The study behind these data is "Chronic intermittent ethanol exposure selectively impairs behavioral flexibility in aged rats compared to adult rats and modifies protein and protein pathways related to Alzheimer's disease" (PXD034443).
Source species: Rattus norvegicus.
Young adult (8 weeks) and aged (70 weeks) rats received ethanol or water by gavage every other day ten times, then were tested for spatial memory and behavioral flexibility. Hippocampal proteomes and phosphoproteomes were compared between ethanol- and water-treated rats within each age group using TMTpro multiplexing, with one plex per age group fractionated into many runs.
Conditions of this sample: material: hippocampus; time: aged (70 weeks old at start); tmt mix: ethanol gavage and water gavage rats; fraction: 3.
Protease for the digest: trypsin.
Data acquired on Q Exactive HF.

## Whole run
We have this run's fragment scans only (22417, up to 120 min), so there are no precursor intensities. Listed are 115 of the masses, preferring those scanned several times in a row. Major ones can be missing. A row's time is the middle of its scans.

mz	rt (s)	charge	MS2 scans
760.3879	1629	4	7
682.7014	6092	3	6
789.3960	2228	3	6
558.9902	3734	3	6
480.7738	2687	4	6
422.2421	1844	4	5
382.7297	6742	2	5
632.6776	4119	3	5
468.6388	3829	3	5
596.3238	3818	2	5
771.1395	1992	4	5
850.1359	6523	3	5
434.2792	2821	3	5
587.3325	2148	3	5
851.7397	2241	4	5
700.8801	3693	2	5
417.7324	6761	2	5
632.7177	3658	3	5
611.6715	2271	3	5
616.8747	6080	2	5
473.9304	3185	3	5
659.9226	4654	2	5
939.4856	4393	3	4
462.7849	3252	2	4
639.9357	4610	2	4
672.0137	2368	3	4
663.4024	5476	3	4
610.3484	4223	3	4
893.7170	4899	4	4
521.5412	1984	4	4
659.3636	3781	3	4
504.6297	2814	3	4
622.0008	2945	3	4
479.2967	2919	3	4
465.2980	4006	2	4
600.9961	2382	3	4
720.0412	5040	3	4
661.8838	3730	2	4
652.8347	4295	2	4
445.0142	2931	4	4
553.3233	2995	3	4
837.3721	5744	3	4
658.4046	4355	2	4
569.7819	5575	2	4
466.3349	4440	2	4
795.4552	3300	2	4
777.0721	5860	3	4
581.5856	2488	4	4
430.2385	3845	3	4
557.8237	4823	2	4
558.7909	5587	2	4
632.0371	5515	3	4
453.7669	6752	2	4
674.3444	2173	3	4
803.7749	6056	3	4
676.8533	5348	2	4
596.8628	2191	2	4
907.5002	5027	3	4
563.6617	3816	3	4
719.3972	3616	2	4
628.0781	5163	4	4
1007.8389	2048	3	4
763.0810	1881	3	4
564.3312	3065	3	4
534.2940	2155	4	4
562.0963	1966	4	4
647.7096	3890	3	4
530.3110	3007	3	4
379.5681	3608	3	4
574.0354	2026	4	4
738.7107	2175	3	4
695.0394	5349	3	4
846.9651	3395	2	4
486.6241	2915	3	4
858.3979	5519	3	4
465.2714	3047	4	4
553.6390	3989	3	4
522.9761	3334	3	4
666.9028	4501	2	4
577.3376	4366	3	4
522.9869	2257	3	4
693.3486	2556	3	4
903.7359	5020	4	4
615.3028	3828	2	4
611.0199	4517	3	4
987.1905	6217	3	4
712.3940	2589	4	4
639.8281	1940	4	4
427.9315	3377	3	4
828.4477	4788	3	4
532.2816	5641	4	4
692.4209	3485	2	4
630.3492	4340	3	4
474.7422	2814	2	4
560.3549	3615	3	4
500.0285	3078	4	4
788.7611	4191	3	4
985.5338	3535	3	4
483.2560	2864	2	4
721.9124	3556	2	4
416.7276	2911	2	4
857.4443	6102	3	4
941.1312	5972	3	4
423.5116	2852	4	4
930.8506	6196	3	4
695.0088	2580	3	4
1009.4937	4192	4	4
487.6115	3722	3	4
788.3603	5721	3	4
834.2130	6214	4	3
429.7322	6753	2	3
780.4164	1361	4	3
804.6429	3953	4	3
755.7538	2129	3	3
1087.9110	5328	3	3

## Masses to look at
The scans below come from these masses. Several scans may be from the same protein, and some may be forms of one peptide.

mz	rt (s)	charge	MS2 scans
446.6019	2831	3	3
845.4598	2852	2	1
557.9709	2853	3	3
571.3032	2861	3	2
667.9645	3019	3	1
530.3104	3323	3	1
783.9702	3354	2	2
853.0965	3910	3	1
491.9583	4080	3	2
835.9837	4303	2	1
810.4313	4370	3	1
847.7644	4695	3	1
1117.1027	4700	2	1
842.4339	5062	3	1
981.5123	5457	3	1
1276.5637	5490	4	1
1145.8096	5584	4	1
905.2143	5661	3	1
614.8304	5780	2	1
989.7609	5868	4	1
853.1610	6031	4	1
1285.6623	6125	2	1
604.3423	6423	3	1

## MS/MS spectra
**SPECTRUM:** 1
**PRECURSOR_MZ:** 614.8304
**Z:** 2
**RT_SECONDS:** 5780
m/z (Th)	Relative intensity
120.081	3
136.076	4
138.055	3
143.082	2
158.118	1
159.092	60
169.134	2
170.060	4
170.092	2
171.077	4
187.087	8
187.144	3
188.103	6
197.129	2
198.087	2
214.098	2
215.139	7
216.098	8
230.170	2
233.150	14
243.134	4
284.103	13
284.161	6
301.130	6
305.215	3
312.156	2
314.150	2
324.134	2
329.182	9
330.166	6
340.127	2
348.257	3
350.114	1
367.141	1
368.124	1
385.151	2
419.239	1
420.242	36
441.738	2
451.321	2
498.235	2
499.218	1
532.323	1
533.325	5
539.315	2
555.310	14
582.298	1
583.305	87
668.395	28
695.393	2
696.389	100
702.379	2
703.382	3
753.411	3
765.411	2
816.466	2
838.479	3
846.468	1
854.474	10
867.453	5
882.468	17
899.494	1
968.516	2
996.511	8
Sequence: (tmtpro)-DYIWNTL (good)
Protein: Citrate synthase, mitochondrial (Cs, Q8VHF5)
Annotation: y2 233.15, b1 420.24, b2 583.31, b3 696.39, b4 882.47, b5 996.51, y2-H2O 215.14, y3-H2O 329.18, y3-NH3 330.17, a2 555.31, a3 668.40, a4 854.47, a5 968.52, int NT-CO 188.10, int NT-H2O 198.09, int NT 216.10, int WN 301.13, Imm-Y 136.08, Imm-W 159.09, tag ion 305.22

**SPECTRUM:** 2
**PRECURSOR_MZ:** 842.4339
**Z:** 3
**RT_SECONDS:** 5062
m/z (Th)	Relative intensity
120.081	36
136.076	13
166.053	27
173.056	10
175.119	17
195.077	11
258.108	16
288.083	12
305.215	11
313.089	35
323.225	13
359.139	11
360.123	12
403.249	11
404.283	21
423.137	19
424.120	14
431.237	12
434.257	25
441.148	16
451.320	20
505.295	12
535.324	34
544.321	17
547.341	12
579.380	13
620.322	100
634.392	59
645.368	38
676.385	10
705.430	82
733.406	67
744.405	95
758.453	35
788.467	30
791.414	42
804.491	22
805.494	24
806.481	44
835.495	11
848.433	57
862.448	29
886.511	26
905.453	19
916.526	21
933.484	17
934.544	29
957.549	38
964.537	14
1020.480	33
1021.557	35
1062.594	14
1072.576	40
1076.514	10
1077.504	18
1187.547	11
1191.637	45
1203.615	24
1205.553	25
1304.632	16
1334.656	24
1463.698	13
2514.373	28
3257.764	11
Sequence: (tmtpro)-VMVATQQEMMDAQLTLQQR (firm)
Protein: NADH dehydrogenase [ubiquinone] 1 beta subcomplex subunit 7 (Ndufb7, D3ZLT1)
Annotation: y1 175.12, y3 431.24, y4 544.32, y5 645.37, y6 758.45, y7 886.51, y8 957.55, y9 1072.58, y10 1203.62, y11 1334.66, y12 1463.70, b1 404.28, b2 535.32, b3 634.39, b4 705.43, b5 806.48, b6 934.54, b7 1062.59, b8 1191.64, b5-H2O 788.47, b6-H2O 916.53, tag ion 305.22

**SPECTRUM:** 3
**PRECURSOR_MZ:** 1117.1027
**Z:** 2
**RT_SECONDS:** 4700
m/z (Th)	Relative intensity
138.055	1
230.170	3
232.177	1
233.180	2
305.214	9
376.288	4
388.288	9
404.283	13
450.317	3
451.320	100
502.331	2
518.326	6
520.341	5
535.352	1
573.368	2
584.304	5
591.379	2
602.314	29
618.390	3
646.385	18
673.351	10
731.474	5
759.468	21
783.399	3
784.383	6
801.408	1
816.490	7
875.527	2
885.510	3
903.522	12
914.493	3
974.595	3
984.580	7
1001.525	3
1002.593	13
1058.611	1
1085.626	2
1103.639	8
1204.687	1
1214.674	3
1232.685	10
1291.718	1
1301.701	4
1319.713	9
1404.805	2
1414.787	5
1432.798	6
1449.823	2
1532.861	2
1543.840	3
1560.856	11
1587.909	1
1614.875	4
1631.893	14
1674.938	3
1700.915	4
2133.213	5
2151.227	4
Sequence: (tmtpro)-VNQIGSVTESLQAC(triox)K(tmtpro) (tentative) or (tmtpro)-VNQIGSVTESIQAC(triox)K(tmtpro) (tentative)
Mass alone cannot separate the I and L versions.
Protein: Alpha-enolase (Eno1, P04764) (or a close relative)
Annotation (first sequence): y1 451.32, y2 602.31, y3 673.35, y4 801.41, y5 914.49, y6 1001.53, b1 404.28, b2 518.33, b3 646.39, b4 759.47, b5 816.49, b6 903.52, b7 1002.59, b8 1103.64, b9 1232.69, b10 1319.71, b11 1432.80, b12 1560.86, b13 1631.89, y2-H2O 584.30, y4-H2O 783.40, y4-NH3 784.38, b6-H2O 885.51, b7-H2O 984.58, b8-H2O 1085.63, b9-H2O 1214.67, b10-H2O 1301.70, b11-H2O 1414.79, b12-NH3 1543.84, b13-NH3 1614.88, a1 376.29, a3 618.39, a4 731.47, a6 875.53, a7 974.60, a9 1204.69, a10 1291.72, a11 1404.81, a12 1532.86, tag ion 305.21

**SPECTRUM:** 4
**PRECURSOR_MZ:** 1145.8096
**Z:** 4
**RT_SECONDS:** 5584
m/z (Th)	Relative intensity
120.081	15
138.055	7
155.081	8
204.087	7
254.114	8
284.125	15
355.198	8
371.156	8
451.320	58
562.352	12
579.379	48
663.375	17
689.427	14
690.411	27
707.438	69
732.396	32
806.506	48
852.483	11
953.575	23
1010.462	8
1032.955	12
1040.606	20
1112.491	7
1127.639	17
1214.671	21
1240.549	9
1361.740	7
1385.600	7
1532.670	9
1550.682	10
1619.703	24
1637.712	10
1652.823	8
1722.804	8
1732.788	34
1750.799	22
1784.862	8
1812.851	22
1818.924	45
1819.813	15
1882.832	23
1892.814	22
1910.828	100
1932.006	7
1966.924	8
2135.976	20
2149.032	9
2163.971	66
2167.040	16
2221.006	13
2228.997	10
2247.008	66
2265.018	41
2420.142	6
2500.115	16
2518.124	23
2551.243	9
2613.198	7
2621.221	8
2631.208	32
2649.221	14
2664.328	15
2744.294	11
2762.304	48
Sequence: (tmtpro)-SRDS(ph)PTGSSGSFSLC(cam)PGVTPSSILPGESSFSSSFVQQK(tmtpro) (fair) or (tmtpro)-SRDSPTGSS(ph)GSFSLC(cam)PGVTPSSILPGESSFSSSFVQQK(tmtpro) (speculative) or (tmtpro)-SRDSPTGS(ph)SGSFSLC(cam)PGVTPSSILPGESSFSSSFVQQK(tmtpro) (speculative)
Same sequence; the site is what is uncertain.
Protein: Serine/arginine repetitive matrix 2 (Srrm2, A0A8I6A2Y2)
Annotation (first sequence): y1 451.32, y2 579.38, y3 707.44, y4 806.51, y5 953.58, y6 1040.61, y7 1127.64, y8 1214.67, y9 1361.74, y14 1818.92, y15 1932.01, b3 663.38, b12 1550.68, b13 1637.71, b14 1750.80, b15 1910.83, b17 2+ 1032.96, b18 2163.97, b19 2265.02, b23 2649.22, b24 2762.30, y2-NH3 562.35, y3-H2O 689.43, y3-NH3 690.41, b4-H3PO4 732.40, b6-H2O 1010.46, b11-H2O 1385.60, b12-H2O 1532.67, b13-H2O 1619.70, b14-H3PO4 1652.82, b14-H2O 1732.79, b15-H3PO4 1812.85, b15-H2O 1892.81, b17-H3PO4 1966.92, b19-H3PO4 2167.04, b19-H2O 2247.01, b22-H2O 2518.12, b23-H3PO4 2551.24, b23-H2O 2631.21, b24-H3PO4 2664.33, b24-H2O 2744.29, a14 1722.80, a15 1882.83, a18 2135.98, a23 2621.22, int PG 155.08, int PGE 284.13, int PGVT 355.20, int PGES 371.16, Imm-F 120.08

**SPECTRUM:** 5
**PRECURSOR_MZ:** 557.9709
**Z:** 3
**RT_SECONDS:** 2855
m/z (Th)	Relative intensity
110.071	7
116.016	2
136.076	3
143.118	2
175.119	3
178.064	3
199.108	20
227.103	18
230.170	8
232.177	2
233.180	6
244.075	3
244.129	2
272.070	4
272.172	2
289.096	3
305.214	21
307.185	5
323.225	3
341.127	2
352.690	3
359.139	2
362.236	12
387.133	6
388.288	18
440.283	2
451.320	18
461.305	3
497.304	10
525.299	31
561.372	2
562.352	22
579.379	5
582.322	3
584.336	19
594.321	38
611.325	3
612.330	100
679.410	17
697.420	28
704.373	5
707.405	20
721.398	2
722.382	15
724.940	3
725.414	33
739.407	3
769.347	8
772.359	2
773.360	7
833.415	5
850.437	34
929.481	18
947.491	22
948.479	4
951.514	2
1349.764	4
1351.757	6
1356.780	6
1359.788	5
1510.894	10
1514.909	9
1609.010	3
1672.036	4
Sequence: unknown

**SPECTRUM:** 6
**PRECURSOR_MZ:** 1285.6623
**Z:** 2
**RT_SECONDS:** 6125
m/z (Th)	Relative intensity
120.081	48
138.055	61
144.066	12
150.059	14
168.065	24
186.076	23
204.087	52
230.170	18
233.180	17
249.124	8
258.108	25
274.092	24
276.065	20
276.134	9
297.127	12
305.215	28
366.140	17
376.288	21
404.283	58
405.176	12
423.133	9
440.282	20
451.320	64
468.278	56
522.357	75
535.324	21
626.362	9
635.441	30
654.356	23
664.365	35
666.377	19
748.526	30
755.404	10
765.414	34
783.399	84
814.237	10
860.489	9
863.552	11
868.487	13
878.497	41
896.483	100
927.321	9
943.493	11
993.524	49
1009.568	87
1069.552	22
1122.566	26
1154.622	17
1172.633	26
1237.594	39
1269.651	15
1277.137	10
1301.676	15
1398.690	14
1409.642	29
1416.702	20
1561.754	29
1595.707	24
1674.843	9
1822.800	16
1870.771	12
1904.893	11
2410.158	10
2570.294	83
Sequence: (tmtpro)-YWELIYEDC(cam)MDLIAK(tmtpro) (firm)
Protein: Citrate synthase, mitochondrial (Cs, Q8VHF5)
Annotation: y1 451.32, y2 522.36, y3 635.44, y4 748.53, y5 863.55, y7 1154.62, y8 1269.65, y9 1398.69, y10 1561.75, y11 1674.84, b1 468.28, b2 654.36, b3 783.40, b4 896.48, b5 1009.57, b6 1172.63, b7 1301.68, b8 1416.70, b11 1822.80, a1 440.28, a2 626.36, a3 755.40, a4 868.49, int DC(cam) 276.07, tag ion 305.22

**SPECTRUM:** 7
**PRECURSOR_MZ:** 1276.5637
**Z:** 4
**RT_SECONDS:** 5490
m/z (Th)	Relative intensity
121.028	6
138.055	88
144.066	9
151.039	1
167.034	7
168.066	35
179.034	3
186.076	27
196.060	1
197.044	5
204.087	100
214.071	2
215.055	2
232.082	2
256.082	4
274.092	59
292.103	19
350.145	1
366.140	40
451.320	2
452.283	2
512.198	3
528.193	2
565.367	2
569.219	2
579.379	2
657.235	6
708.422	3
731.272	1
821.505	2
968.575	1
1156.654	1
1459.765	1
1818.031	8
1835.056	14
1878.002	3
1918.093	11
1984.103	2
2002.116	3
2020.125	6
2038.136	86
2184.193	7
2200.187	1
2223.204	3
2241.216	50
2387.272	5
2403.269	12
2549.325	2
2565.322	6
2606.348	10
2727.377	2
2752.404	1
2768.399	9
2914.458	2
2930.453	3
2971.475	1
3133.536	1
Sequence: (tmtpro)-FINSTFLEQK(tmtpro) carrying about 3268 Da of N-glycan of unsettled composition (good)
Protein: Synaptic vesicle glycoprotein 2B (Sv2b, Q63564)
Annotation: y1 451.32, y2 579.38, y3 708.42, y4 821.51, y5 968.58, y7 1156.65, b1 452.28, b2 565.37, oxonium HexNAc fragment 138.06, oxonium HexNAc fragment 144.07, oxonium HexNAc-2H2O 168.07, oxonium HexNAc-H2O 186.08, oxonium HexNAc 204.09, oxonium NeuAc-H2O 274.09, oxonium NeuAc 292.10, oxonium HexHexNAc 366.14, oxonium HexHexNAcFuc 512.20, oxonium Hex2HexNAc 528.19, oxonium HexHexNAcNeuAc 657.24, Y0 1835.06, Y1 2038.14, Y1+Fuc 2184.19, Y2 2241.22, Y2+Fuc 2387.27, Y3 2403.27, Y4 2565.32, Y5 2727.38

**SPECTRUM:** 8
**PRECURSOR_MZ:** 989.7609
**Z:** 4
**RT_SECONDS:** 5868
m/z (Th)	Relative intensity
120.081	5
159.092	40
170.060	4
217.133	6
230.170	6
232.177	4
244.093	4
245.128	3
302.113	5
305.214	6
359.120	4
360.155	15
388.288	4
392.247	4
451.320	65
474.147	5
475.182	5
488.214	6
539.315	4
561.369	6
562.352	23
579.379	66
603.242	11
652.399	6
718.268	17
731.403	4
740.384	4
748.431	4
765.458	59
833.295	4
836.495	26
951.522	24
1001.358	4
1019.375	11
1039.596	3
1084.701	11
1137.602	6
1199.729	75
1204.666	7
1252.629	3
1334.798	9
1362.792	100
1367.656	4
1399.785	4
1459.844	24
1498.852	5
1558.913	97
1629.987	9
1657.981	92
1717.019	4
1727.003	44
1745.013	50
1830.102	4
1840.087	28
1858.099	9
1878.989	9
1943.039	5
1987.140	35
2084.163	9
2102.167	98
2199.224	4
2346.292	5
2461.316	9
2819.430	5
Sequence: (tmtpro)-SFIK(tmtpro)DYPVVSIEDPFDQDDWDAWQK(tmtpro) (firm)
Protein: Alpha-enolase (Eno1, P04764)
Annotation: y1 451.32, y2 579.38, y3 765.46, y4 836.50, y5 951.52, y6 1137.60, y7 1252.63, y8 1367.66, b1 392.25, b2 539.32, b3 652.40, b4 1084.70, b5 1199.73, b6 1362.79, b7 1459.84, b8 1558.91, b9 1657.98, b10 1745.01, b11 1858.10, b12 1987.14, b13 2102.17, b14 2199.22, b15 2346.29, b16 2461.32, b19 2819.43, y2-H2O 561.37, y2-NH3 562.35, y3-NH3 748.43, b10-H2O 1727.00, b11-H2O 1840.09, b13-H2O 2084.16, a6 1334.80, a9 1629.99, a10 1717.02, a11 1830.10, int PF-CO 217.13, int DQ 244.09, int PF 245.13, int DW 302.11, int DQD 359.12, int DPF 360.16, int DQDD 474.15, int DPFD 475.18, int PFDQ 488.21, int PFDQD 603.24, int PFDQDD 718.27, Imm-F 120.08, Imm-W 159.09, tag ion 305.21

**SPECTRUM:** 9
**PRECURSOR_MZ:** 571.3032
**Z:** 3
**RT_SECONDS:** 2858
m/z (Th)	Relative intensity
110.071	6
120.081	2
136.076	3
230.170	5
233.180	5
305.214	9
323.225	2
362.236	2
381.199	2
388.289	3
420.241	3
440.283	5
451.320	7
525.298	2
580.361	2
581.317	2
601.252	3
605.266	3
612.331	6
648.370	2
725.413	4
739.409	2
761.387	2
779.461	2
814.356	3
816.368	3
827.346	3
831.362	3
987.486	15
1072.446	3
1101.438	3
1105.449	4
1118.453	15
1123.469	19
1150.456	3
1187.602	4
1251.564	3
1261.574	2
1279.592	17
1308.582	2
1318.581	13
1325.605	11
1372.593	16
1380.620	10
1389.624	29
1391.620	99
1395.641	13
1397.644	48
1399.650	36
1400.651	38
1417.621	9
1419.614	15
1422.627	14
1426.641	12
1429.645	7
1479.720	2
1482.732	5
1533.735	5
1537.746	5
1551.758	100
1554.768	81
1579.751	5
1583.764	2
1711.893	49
Sequence: (tmtpro)-GYSIPEC(cam)QK(tmtpro), carrying a sodium ion in place of a proton (+21.982 Da) at an undetermined site (tentative)
Protein: Citrate synthase, mitochondrial (Cs, Q8VHF5), if the peptide is right
Annotation: y1 451.32, y3 739.41, y5 987.49, y7 1187.60, b1 362.24, b2 525.30, b3 612.33, b4 725.41, b8 1261.57, precursor 1711.89, Imm-Y 136.08, tag ion 305.21

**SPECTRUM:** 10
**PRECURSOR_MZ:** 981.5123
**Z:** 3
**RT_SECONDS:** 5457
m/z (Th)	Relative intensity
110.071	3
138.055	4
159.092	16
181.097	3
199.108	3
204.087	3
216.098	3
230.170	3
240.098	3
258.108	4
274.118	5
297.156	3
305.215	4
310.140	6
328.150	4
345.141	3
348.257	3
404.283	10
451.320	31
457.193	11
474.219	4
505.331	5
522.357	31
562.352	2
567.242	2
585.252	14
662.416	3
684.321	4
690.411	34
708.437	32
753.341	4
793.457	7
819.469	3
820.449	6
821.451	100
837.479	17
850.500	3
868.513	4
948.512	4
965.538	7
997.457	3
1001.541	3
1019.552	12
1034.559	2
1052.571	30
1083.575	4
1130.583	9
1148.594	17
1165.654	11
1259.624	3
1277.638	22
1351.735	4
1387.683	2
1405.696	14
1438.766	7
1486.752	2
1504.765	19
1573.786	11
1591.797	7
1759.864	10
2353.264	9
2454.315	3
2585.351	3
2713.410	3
Sequence: (tmtpro)-VTGQMPTEEQVSWLSQEWAK(tmtpro) (firm)
Protein: Citrate synthase, mitochondrial (Cs, Q8VHF5)
Annotation: y1 451.32, y2 522.36, y3 708.44, y4 837.48, y5 965.54, y6 1052.57, y7 1165.65, y8 1351.74, y9 1438.77, b1 404.28, b2 505.33, b3 562.35, b4 690.41, b5 821.45, b7 1019.55, b8 1148.59, b9 1277.64, b10 1405.70, b11 1504.77, b12 1591.80, y4-H2O 819.47, y4-NH3 820.45, y5-NH3 948.51, y6-H2O 1034.56, b7-H2O 1001.54, b8-H2O 1130.58, b9-H2O 1259.62, b10-H2O 1387.68, b11-H2O 1486.75, b12-H2O 1573.79, b13-H2O 1759.86, a4 662.42, a5 793.46, int PT-H2O 181.10, int PT 199.11, int SQ 216.10, int EQ-H2O 240.10, int EQ 258.11, int SW 274.12, int PTE-H2O 310.14, int PTE 328.15, int SQE 345.14, int PTEE 457.19, int PTEEQ 585.25, int PTEEQV 684.32, Imm-W 159.09, tag ion 305.22

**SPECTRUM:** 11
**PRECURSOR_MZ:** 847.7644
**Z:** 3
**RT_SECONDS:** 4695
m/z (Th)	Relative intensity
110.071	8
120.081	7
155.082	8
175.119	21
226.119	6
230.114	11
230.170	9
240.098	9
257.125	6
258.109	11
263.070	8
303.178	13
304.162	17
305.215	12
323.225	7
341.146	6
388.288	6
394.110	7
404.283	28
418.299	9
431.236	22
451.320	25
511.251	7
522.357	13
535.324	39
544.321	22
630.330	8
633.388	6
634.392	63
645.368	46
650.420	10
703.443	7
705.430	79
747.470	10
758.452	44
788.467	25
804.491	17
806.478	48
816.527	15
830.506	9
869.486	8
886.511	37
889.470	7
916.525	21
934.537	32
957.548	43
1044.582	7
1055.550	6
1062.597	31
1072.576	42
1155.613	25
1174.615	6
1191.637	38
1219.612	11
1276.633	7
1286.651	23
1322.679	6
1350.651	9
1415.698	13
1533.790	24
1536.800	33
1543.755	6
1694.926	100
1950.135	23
Against scan 2, this peptide measures about 15.99 Da heavier. Shared peaks include scan 2's y1, y3, y4, y5, y6, y7, y8 and y9. Shifted by that mass: scan 2's y10 to 1219.61, y11 to 1350.65.
Sequence: (tmtpro)-VMVATQQEMM(ox)DAQLTLQQR (firm)
Protein: NADH dehydrogenase [ubiquinone] 1 beta subcomplex subunit 7 (Ndufb7, D3ZLT1)
Annotation: y1 175.12, y2 303.18, y3 431.24, y4 544.32, y5 645.37, y6 758.45, y7 886.51, y8 957.55, y9 1072.58, y10 1219.61, y11 1350.65, b1 404.28, b2 535.32, b3 634.39, b4 705.43, b5 806.48, b6 934.54, b7 1062.60, b8 1191.64, b9 1322.68, y7-NH3 869.49, y9-NH3 1055.55, y10-CH4SO 1155.61, y11-CH4SO 1286.65, y12-CH4SO 1415.70, y13-CH4SO 1543.76, b5-H2O 788.47, b6-H2O 916.53, b7-H2O 1044.58, b8-NH3 1174.62, int TQ 230.11, int QE-H2O 240.10, int QQ 257.13, int QE 258.11, int M(ox)D 263.07, int MM(ox)D 394.11, tag ion 305.22

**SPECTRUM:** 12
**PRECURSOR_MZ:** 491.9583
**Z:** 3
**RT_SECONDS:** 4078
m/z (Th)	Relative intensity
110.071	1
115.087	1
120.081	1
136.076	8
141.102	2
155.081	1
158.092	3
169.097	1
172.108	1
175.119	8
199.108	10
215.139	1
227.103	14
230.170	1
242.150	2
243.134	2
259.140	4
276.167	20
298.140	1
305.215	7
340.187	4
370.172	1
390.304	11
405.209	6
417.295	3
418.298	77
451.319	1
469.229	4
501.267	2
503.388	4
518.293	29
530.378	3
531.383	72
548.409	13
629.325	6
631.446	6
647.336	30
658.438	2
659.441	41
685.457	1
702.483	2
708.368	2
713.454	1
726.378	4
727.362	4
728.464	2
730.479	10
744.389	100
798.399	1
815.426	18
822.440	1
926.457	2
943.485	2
Sequence: (tmtpro)-LLQAPELETR (firm)
Protein: NAD(+) hydrolase SARM1 (Sarm1, D3ZUM2)
Annotation: y1 175.12, y2 276.17, y3 405.21, y4 518.29, y5 647.34, y6 744.39, y7 815.43, y8 943.49, b1 418.30, b2 531.38, b3 659.44, b4 730.48, y1-NH3 158.09, y2-NH3 259.14, y4-NH3 501.27, y5-H2O 629.33, y6-H2O 726.38, y6-NH3 727.36, y7-NH3 798.40, y8-NH3 926.46, b4-NH3 713.45, a1 390.30, a2 503.39, a3 631.45, a4 702.48, int AP-CO 141.10, int AP 169.10, int PE-CO 199.11, int EL-CO 215.14, int PE 227.10, int LQ 242.15, int EL 243.13, int APE 298.14, int PEL 340.19, int PELE 469.23, tag ion 305.22

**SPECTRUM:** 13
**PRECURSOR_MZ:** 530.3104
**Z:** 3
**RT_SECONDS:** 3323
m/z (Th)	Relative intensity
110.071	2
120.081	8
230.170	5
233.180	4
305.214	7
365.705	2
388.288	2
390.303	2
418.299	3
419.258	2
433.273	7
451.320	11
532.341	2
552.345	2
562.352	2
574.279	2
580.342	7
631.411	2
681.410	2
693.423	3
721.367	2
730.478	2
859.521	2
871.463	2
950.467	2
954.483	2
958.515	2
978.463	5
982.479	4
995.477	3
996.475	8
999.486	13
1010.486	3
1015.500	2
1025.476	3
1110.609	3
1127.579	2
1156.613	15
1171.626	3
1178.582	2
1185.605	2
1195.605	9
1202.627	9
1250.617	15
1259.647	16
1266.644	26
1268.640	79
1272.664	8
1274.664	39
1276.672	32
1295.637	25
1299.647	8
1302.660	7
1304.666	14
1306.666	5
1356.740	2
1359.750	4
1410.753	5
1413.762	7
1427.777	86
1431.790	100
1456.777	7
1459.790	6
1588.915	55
Sequence: no reliable match

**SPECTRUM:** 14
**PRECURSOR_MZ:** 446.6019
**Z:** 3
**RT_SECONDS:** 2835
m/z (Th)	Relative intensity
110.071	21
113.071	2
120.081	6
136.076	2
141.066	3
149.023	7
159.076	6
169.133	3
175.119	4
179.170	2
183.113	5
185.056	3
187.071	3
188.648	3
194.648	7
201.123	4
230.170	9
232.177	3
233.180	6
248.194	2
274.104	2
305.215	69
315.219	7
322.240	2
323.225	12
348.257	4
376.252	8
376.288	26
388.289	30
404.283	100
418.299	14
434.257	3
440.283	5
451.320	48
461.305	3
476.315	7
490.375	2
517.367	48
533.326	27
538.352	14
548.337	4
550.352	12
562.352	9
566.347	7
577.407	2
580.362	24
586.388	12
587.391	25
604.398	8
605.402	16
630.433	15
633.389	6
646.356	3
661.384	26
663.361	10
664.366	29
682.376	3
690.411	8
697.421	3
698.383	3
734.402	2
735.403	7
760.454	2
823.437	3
Sequence: no peptide assigned

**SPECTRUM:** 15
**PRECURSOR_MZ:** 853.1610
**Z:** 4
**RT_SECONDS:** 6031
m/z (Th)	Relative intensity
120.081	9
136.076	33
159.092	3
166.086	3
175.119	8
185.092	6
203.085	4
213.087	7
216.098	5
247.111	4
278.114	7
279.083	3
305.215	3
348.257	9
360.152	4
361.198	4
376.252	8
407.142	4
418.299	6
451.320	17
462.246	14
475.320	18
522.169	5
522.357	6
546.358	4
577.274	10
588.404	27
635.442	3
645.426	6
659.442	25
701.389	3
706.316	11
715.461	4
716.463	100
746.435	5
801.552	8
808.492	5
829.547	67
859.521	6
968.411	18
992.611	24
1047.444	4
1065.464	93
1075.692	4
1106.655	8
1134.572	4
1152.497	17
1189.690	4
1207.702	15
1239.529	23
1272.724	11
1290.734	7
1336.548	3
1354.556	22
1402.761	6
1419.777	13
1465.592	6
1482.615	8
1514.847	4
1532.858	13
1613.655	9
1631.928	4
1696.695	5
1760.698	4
Sequence: (tmtpro)-AVLAGIYNTTELVM(ox)MQDSSPDFEDTWR (good)
Protein: Ubiquinone biosynthesis protein COQ9, mitochondrial (Coq9, Q68FT1)
Annotation: y1 175.12, y2 361.20, y3 462.25, y4 577.27, y5 706.32, y7 968.41, y8 1065.46, y9 1152.50, y10 1239.53, y11 1354.56, y12 1482.62, y13 1613.66, y14 1760.70, b1 376.25, b2 475.32, b3 588.40, b4 659.44, b5 716.46, b6 829.55, b7 992.61, b8 1106.66, b9 1207.70, y8-H2O 1047.44, y11-H2O 1336.55, y12-NH3 1465.59, y14-CH4SO 1696.70, b9-H2O 1189.69, b10-H2O 1290.73, b11-H2O 1419.78, b12-H2O 1532.86, b13-H2O 1631.93, a1 348.26, a6 801.55, int SP 185.09, int PD 213.09, int NT 216.10, int VM(ox) 247.11, int YN 278.11, int M(ox)M 279.08, int M(ox)MQ 407.14, int M(ox)MQD 522.17, Imm-F 120.08, Imm-Y 136.08, Imm-W 159.09, tag ion 305.22

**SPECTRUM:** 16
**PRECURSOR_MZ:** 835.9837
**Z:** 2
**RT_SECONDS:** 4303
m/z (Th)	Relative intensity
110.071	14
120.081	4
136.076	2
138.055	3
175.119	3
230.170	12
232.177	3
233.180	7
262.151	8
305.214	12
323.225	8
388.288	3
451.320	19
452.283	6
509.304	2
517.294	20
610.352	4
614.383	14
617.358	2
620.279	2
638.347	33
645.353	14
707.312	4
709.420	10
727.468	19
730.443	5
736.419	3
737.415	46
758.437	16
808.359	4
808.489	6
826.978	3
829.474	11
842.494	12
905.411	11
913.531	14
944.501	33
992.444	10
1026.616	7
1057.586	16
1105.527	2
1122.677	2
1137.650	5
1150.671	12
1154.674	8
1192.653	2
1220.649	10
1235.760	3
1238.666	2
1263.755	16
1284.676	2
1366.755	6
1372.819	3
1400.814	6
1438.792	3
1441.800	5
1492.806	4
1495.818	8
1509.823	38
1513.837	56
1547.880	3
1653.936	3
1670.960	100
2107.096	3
Sequence: (tmtpro)-PDQLADLYK(tmtpro) (firm)
Protein: Alpha-enolase (Eno1, P04764)
Annotation: y1 451.32, y2 614.38, y3 727.47, y4 842.49, y5 913.53, y6 1026.62, y7 1154.67, b2 517.29, b3 645.35, b4 758.44, b5 829.47, b6 944.50, b7 1057.59, b8 1220.65, y7-NH3 1137.65, a3 617.36, a4 730.44, a8 1192.65, precursor-H2O 2+ 826.98, precursor 1670.96, Imm-Y 136.08, tag ion 305.21

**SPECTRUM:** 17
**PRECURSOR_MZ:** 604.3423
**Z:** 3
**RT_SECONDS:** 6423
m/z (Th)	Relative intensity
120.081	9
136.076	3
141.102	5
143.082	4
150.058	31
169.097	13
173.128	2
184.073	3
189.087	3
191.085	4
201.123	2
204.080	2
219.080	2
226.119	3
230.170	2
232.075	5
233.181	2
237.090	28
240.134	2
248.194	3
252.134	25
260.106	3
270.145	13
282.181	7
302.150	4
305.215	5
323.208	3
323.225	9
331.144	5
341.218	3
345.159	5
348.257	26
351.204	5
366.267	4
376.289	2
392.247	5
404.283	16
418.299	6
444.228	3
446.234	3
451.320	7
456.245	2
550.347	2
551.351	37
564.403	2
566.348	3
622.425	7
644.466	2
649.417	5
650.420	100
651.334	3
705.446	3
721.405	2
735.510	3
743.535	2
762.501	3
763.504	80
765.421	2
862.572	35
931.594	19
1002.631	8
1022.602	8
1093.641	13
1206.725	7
Sequence: (tmtpro)-VFVIVC(cam)ALPATVSM (firm)
Protein: Synaptic vesicle glycoprotein 2B (Sv2b, Q63564)
Annotation: y1 150.06, y2 237.09, b1 404.28, b2 551.35, b3 650.42, b4 763.50, b5 862.57, b6 1022.60, b7 1093.64, b8 1206.73, y2-H2O 219.08, a1 376.29, a3 622.43, a4 735.51, int PA-CO 141.10, int PA 169.10, int TV-CO 173.13, int TV 201.12, int C(cam)A-CO 204.08, int C(cam)A 232.08, int PAT-H2O 252.13, int VC(cam) 260.11, int PAT 270.15, int ALP 282.18, int VC(cam)A 331.14, int C(cam)AL 345.16, int IVC(cam)A 444.23, int PATVS 456.25, Imm-F 120.08, tag ion 305.22

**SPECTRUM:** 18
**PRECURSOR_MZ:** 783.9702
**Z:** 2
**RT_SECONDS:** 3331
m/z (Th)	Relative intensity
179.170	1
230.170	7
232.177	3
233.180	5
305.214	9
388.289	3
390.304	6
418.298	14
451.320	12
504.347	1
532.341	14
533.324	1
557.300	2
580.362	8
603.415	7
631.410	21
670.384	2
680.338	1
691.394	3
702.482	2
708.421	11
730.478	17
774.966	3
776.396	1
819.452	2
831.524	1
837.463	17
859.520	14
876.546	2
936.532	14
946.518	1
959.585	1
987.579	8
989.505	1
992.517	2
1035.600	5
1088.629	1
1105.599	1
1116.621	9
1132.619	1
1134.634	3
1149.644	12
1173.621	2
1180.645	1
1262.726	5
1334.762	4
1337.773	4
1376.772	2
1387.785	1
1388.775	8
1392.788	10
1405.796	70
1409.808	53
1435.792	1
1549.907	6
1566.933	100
Sequence: (tmtpro)-LNVVEQEK(tmtpro) (firm)
Protein: Alpha-enolase (Eno1, P04764)
Annotation: y1 451.32, y2 580.36, y3 708.42, y4 837.46, y5 936.53, y6 1035.60, y7 1149.64, b1 418.30, b2 532.34, b3 631.41, b4 730.48, b5 859.52, b6 987.58, b7 1116.62, y3-NH3 691.39, y4-H2O 819.45, y7-NH3 1132.62, a1 390.30, a2 504.35, a3 603.42, a4 702.48, a5 831.52, a6 959.59, a7 1088.63, precursor-H2O 2+ 774.97, precursor 1566.93, tag ion 305.21

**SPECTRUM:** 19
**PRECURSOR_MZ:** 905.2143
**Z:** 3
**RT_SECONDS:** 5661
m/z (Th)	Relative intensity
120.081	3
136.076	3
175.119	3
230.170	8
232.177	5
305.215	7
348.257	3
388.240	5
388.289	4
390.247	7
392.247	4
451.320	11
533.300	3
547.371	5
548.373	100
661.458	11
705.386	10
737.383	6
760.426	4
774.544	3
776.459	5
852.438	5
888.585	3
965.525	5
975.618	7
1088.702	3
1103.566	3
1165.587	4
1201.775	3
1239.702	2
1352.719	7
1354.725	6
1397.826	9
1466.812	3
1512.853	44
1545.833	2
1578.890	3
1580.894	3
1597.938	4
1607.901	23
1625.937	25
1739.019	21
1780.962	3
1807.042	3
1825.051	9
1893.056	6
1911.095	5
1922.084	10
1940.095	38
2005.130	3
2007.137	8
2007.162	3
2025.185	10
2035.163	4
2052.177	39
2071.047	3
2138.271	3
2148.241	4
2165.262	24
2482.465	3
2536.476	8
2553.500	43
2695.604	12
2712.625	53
Sequence: (tmtpro)-SASSTNLK(tmtpro)DILSNLIPK(tmtpro) (firm)
Protein: Citrate synthase, mitochondrial (Cs, Q8VHF5)
Annotation: y1 451.32, y2 548.37, y3 661.46, y4 774.54, y5 888.59, y6 975.62, y7 1088.70, y8 1201.78, b1 392.25, b6 852.44, b7 965.53, b8 1397.83, b9 1512.85, b10 1625.94, b11 1739.02, b13 1940.10, b13-H2O 1922.08, b14-H2O 2035.16, b15-H2O 2148.24, a10 1597.94, tag ion 305.22

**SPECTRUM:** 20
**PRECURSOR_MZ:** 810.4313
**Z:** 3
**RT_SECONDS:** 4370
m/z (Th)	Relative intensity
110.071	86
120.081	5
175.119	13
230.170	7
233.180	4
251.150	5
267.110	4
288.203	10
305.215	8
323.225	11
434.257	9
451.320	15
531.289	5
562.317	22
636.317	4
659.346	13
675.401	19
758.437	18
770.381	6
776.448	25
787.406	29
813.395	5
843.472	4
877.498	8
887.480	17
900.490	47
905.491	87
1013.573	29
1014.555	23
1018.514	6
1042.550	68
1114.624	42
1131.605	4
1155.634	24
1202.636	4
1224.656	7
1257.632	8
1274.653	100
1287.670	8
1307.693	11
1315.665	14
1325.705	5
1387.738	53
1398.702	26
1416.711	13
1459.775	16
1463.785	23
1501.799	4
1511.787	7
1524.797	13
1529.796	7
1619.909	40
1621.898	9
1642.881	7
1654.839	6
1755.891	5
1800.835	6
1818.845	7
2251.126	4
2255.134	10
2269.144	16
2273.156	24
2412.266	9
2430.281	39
Sequence: (tmtpro)-EQLTEHLC(cam)TIIQQNELR (firm)
Protein: RAB6-interacting golgin (Gorab, B1H222)
Annotation: y1 175.12, y2 288.20, y4 531.29, y5 659.35, y6 787.41, y7 900.49, y8 1013.57, y9 1114.62, y10 1274.65, y11 1387.74, y12 1524.80, b1 434.26, b2 562.32, b3 675.40, b4 776.45, b5 905.49, b6 1042.55, b7 1155.63, b8 1315.67, b9 1416.71, b10 1529.80, b11 1642.88, y6-NH3 770.38, y10-NH3 1257.63, b4-H2O 758.44, b5-H2O 887.48, b9-H2O 1398.70, b10-H2O 1511.79, a5 877.50, a6 1014.56, a8 1287.67, a10 1501.80, int HL 251.15, int EH 267.11, Imm-H 110.07, tag ion 305.22

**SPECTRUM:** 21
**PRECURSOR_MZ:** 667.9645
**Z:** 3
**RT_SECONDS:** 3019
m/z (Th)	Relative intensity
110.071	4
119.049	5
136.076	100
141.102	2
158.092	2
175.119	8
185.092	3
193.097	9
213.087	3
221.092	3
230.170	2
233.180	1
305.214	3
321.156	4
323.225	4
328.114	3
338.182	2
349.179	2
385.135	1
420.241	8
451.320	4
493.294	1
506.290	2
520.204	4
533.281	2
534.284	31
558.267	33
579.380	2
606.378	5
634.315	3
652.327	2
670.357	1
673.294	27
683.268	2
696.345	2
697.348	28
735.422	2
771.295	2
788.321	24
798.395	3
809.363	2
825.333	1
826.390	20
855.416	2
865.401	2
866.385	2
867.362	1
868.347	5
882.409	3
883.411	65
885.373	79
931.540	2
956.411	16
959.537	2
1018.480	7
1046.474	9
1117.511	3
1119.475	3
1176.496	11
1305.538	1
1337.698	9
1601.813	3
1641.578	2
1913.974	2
Sequence: (tmtpro)-DNYEGYAPN(deam)DGYYR (firm)
Protein: Synaptic vesicle glycoprotein 2B (Sv2b, Q63564)
Annotation: y1 175.12, y2 338.18, y4 558.27, y5 673.29, y6 788.32, y7 885.37, y8 956.41, y9 1119.48, y10 1176.50, y11 1305.54, b1 420.24, b2 534.28, b3 697.35, b4 826.39, b5 883.41, b6 1046.47, b7 1117.51, y1-NH3 158.09, y2-NH3 321.16, y6-NH3 771.30, y7-H2O 867.36, y7-NH3 868.35, b4-NH3 809.36, b5-H2O 865.40, b5-NH3 866.39, a2 506.29, a4 798.40, a5 855.42, a6 1018.48, int PN(deam)-CO 185.09, int GY-CO 193.10, int PN(deam) 213.09, int GY 221.09, int PN(deam)D 328.11, int PN(deam)DG 385.14, Imm-Y 136.08, tag ion 305.21

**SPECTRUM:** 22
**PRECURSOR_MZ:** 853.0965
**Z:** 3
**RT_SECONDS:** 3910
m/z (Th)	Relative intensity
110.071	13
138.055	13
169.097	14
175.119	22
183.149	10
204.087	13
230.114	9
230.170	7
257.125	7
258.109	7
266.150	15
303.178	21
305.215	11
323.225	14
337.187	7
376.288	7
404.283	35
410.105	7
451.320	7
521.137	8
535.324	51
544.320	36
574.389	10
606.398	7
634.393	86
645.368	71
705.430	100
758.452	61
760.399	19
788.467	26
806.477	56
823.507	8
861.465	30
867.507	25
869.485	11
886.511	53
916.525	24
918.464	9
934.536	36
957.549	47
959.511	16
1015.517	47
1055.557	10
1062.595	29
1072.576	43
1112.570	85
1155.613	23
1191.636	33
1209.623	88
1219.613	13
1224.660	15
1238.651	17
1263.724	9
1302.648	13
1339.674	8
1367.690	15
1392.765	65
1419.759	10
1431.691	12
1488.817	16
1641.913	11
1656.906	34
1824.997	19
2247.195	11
Relative to scan 11, the neutral mass is about 16.00 Da heavier. Shared peaks include scan 11's y2, y4, y5, y6, y7, y8, y9 and y10.
Sequence: (tmtpro)-VMVATQQEM(ox)M(ox)DAQLTLQQR (firm)
Protein: NADH dehydrogenase [ubiquinone] 1 beta subcomplex subunit 7 (Ndufb7, D3ZLT1)
Annotation: y1 175.12, y2 303.18, y4 544.32, y5 645.37, y6 758.45, y7 886.51, y8 957.55, y9 1072.58, y10 1219.61, b1 404.28, b2 535.32, b3 634.39, b4 705.43, b5 806.48, b6 934.54, b7 1062.60, b8 1191.64, y7-NH3 869.49, y9-NH3 1055.56, y10-CH4SO 1155.61, y11-CH4SO 1302.65, y12-CH4SO 1431.69, b5-H2O 788.47, b6-H2O 916.53, a1 376.29, a3 606.40, int TQ 230.11, int QQ 257.13, int QE 258.11, int M(ox)M(ox)D 410.11, tag ion 305.22

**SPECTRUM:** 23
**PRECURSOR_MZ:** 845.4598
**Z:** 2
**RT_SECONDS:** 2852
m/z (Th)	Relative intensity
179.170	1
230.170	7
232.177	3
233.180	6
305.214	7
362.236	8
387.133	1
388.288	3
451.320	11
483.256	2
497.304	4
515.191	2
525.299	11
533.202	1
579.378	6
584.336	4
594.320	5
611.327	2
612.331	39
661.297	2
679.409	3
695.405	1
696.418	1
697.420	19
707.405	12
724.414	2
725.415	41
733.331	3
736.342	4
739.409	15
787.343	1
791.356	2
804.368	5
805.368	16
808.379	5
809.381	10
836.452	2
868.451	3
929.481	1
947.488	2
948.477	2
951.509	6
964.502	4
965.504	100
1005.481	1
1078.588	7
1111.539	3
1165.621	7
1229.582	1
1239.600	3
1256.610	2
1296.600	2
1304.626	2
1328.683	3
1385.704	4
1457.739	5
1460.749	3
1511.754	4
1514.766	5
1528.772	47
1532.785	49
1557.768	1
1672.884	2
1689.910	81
Sequence: (tmtpro)-GYSIPEC(cam)QK(tmtpro) (firm)
Protein: Citrate synthase, mitochondrial (Cs, Q8VHF5)
Annotation: y1 451.32, y2 579.38, y3 739.41, y4 868.45, y5 965.50, y5 2+ 483.26, y6 1078.59, y7 1165.62, y8 1328.68, b1 362.24, b2 525.30, b3 612.33, b4 725.42, b6 951.51, b7 1111.54, b8 1239.60, y5-H2O 947.49, y5-NH3 948.48, b3-H2O 594.32, b4-H2O 707.41, a2 497.30, a3 584.34, a4 697.42, precursor-H2O 2+ 836.45, precursor 1689.91, int PEC(cam) 387.13, int PEC(cam)Q 515.19, tag ion 305.21

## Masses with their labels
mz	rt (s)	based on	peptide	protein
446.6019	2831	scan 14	unassigned	-
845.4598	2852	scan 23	(tmtpro)-GYSIPEC(cam)QK(tmtpro)	Cs
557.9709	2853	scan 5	unassigned	-
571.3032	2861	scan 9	(tmtpro)-GYSIPEC(cam)QK(tmtpro), carrying a sodium ion in place of a proton (+21.982 Da) at an undetermined site (only a guess)	Cs, if the peptide is right
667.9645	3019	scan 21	(tmtpro)-DNYEGYAPN(deam)DGYYR	Sv2b
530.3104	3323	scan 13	unassigned	-
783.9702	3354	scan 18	(tmtpro)-LNVVEQEK(tmtpro)	Eno1
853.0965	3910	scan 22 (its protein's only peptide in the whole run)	(tmtpro)-VMVATQQEM(ox)M(ox)DAQLTLQQR	Ndufb7 (rests on one peptide)
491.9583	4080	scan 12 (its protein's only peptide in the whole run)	(tmtpro)-LLQAPELETR	Sarm1 (rests on one peptide)
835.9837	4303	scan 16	(tmtpro)-PDQLADLYK(tmtpro)	Eno1
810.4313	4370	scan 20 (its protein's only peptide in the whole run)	(tmtpro)-EQLTEHLC(cam)TIIQQNELR	Gorab (rests on one peptide)
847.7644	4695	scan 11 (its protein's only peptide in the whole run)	(tmtpro)-VMVATQQEMM(ox)DAQLTLQQR	Ndufb7 (rests on one peptide)
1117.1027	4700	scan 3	(tmtpro)-VNQIGSVTESLQAC(triox)K(tmtpro) (I or L uncertain)	Eno1 (or a close relative)
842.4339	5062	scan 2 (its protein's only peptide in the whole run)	(tmtpro)-VMVATQQEMMDAQLTLQQR	Ndufb7 (rests on one peptide)
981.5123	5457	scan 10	(tmtpro)-VTGQMPTEEQVSWLSQEWAK(tmtpro)	Cs
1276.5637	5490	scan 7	(tmtpro)-FINSTFLEQK(tmtpro) carrying about 3268 Da of N-glycan of unsettled composition	Sv2b
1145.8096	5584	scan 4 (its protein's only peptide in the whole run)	(tmtpro)-SRDS(ph)PTGSSGSFSLC(cam)PGVTPSSILPGESSFSSSFVQQK(tmtpro) (site uncertain)	Srrm2 (rests on one peptide)
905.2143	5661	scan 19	(tmtpro)-SASSTNLK(tmtpro)DILSNLIPK(tmtpro)	Cs
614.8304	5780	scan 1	(tmtpro)-DYIWNTL	Cs
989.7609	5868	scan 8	(tmtpro)-SFIK(tmtpro)DYPVVSIEDPFDQDDWDAWQK(tmtpro)	Eno1
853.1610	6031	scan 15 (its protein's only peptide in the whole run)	(tmtpro)-AVLAGIYNTTELVM(ox)MQDSSPDFEDTWR	Coq9 (rests on one peptide)
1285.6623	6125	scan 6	(tmtpro)-YWELIYEDC(cam)MDLIAK(tmtpro)	Cs
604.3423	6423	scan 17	(tmtpro)-VFVIVC(cam)ALPATVSM	Sv2b

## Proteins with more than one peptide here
- Scans 1, 6, 10, 19 and 23: 5 peptides of Citrate synthase, mitochondrial (Cs, Q8VHF5). These scans cover residues 27-43, 95-103, 124-143, 194-208 and 330-336 of its 466 residues. Scan 9 may belong here too.
- Scans 3, 8, 16 and 18: 4 peptides of Alpha-enolase (Eno1, P04764). These scans cover residues 82-89, 273-306 and 344-358 of its 434 residues. 1 of the peptides could also come from a close relative.
- Scans 7, 17 and 21: 3 peptides of Synaptic vesicle glycoprotein 2B (Sv2b, Q63564). These scans cover residues 8-21, 278-291 and 514-523 of its 683 residues.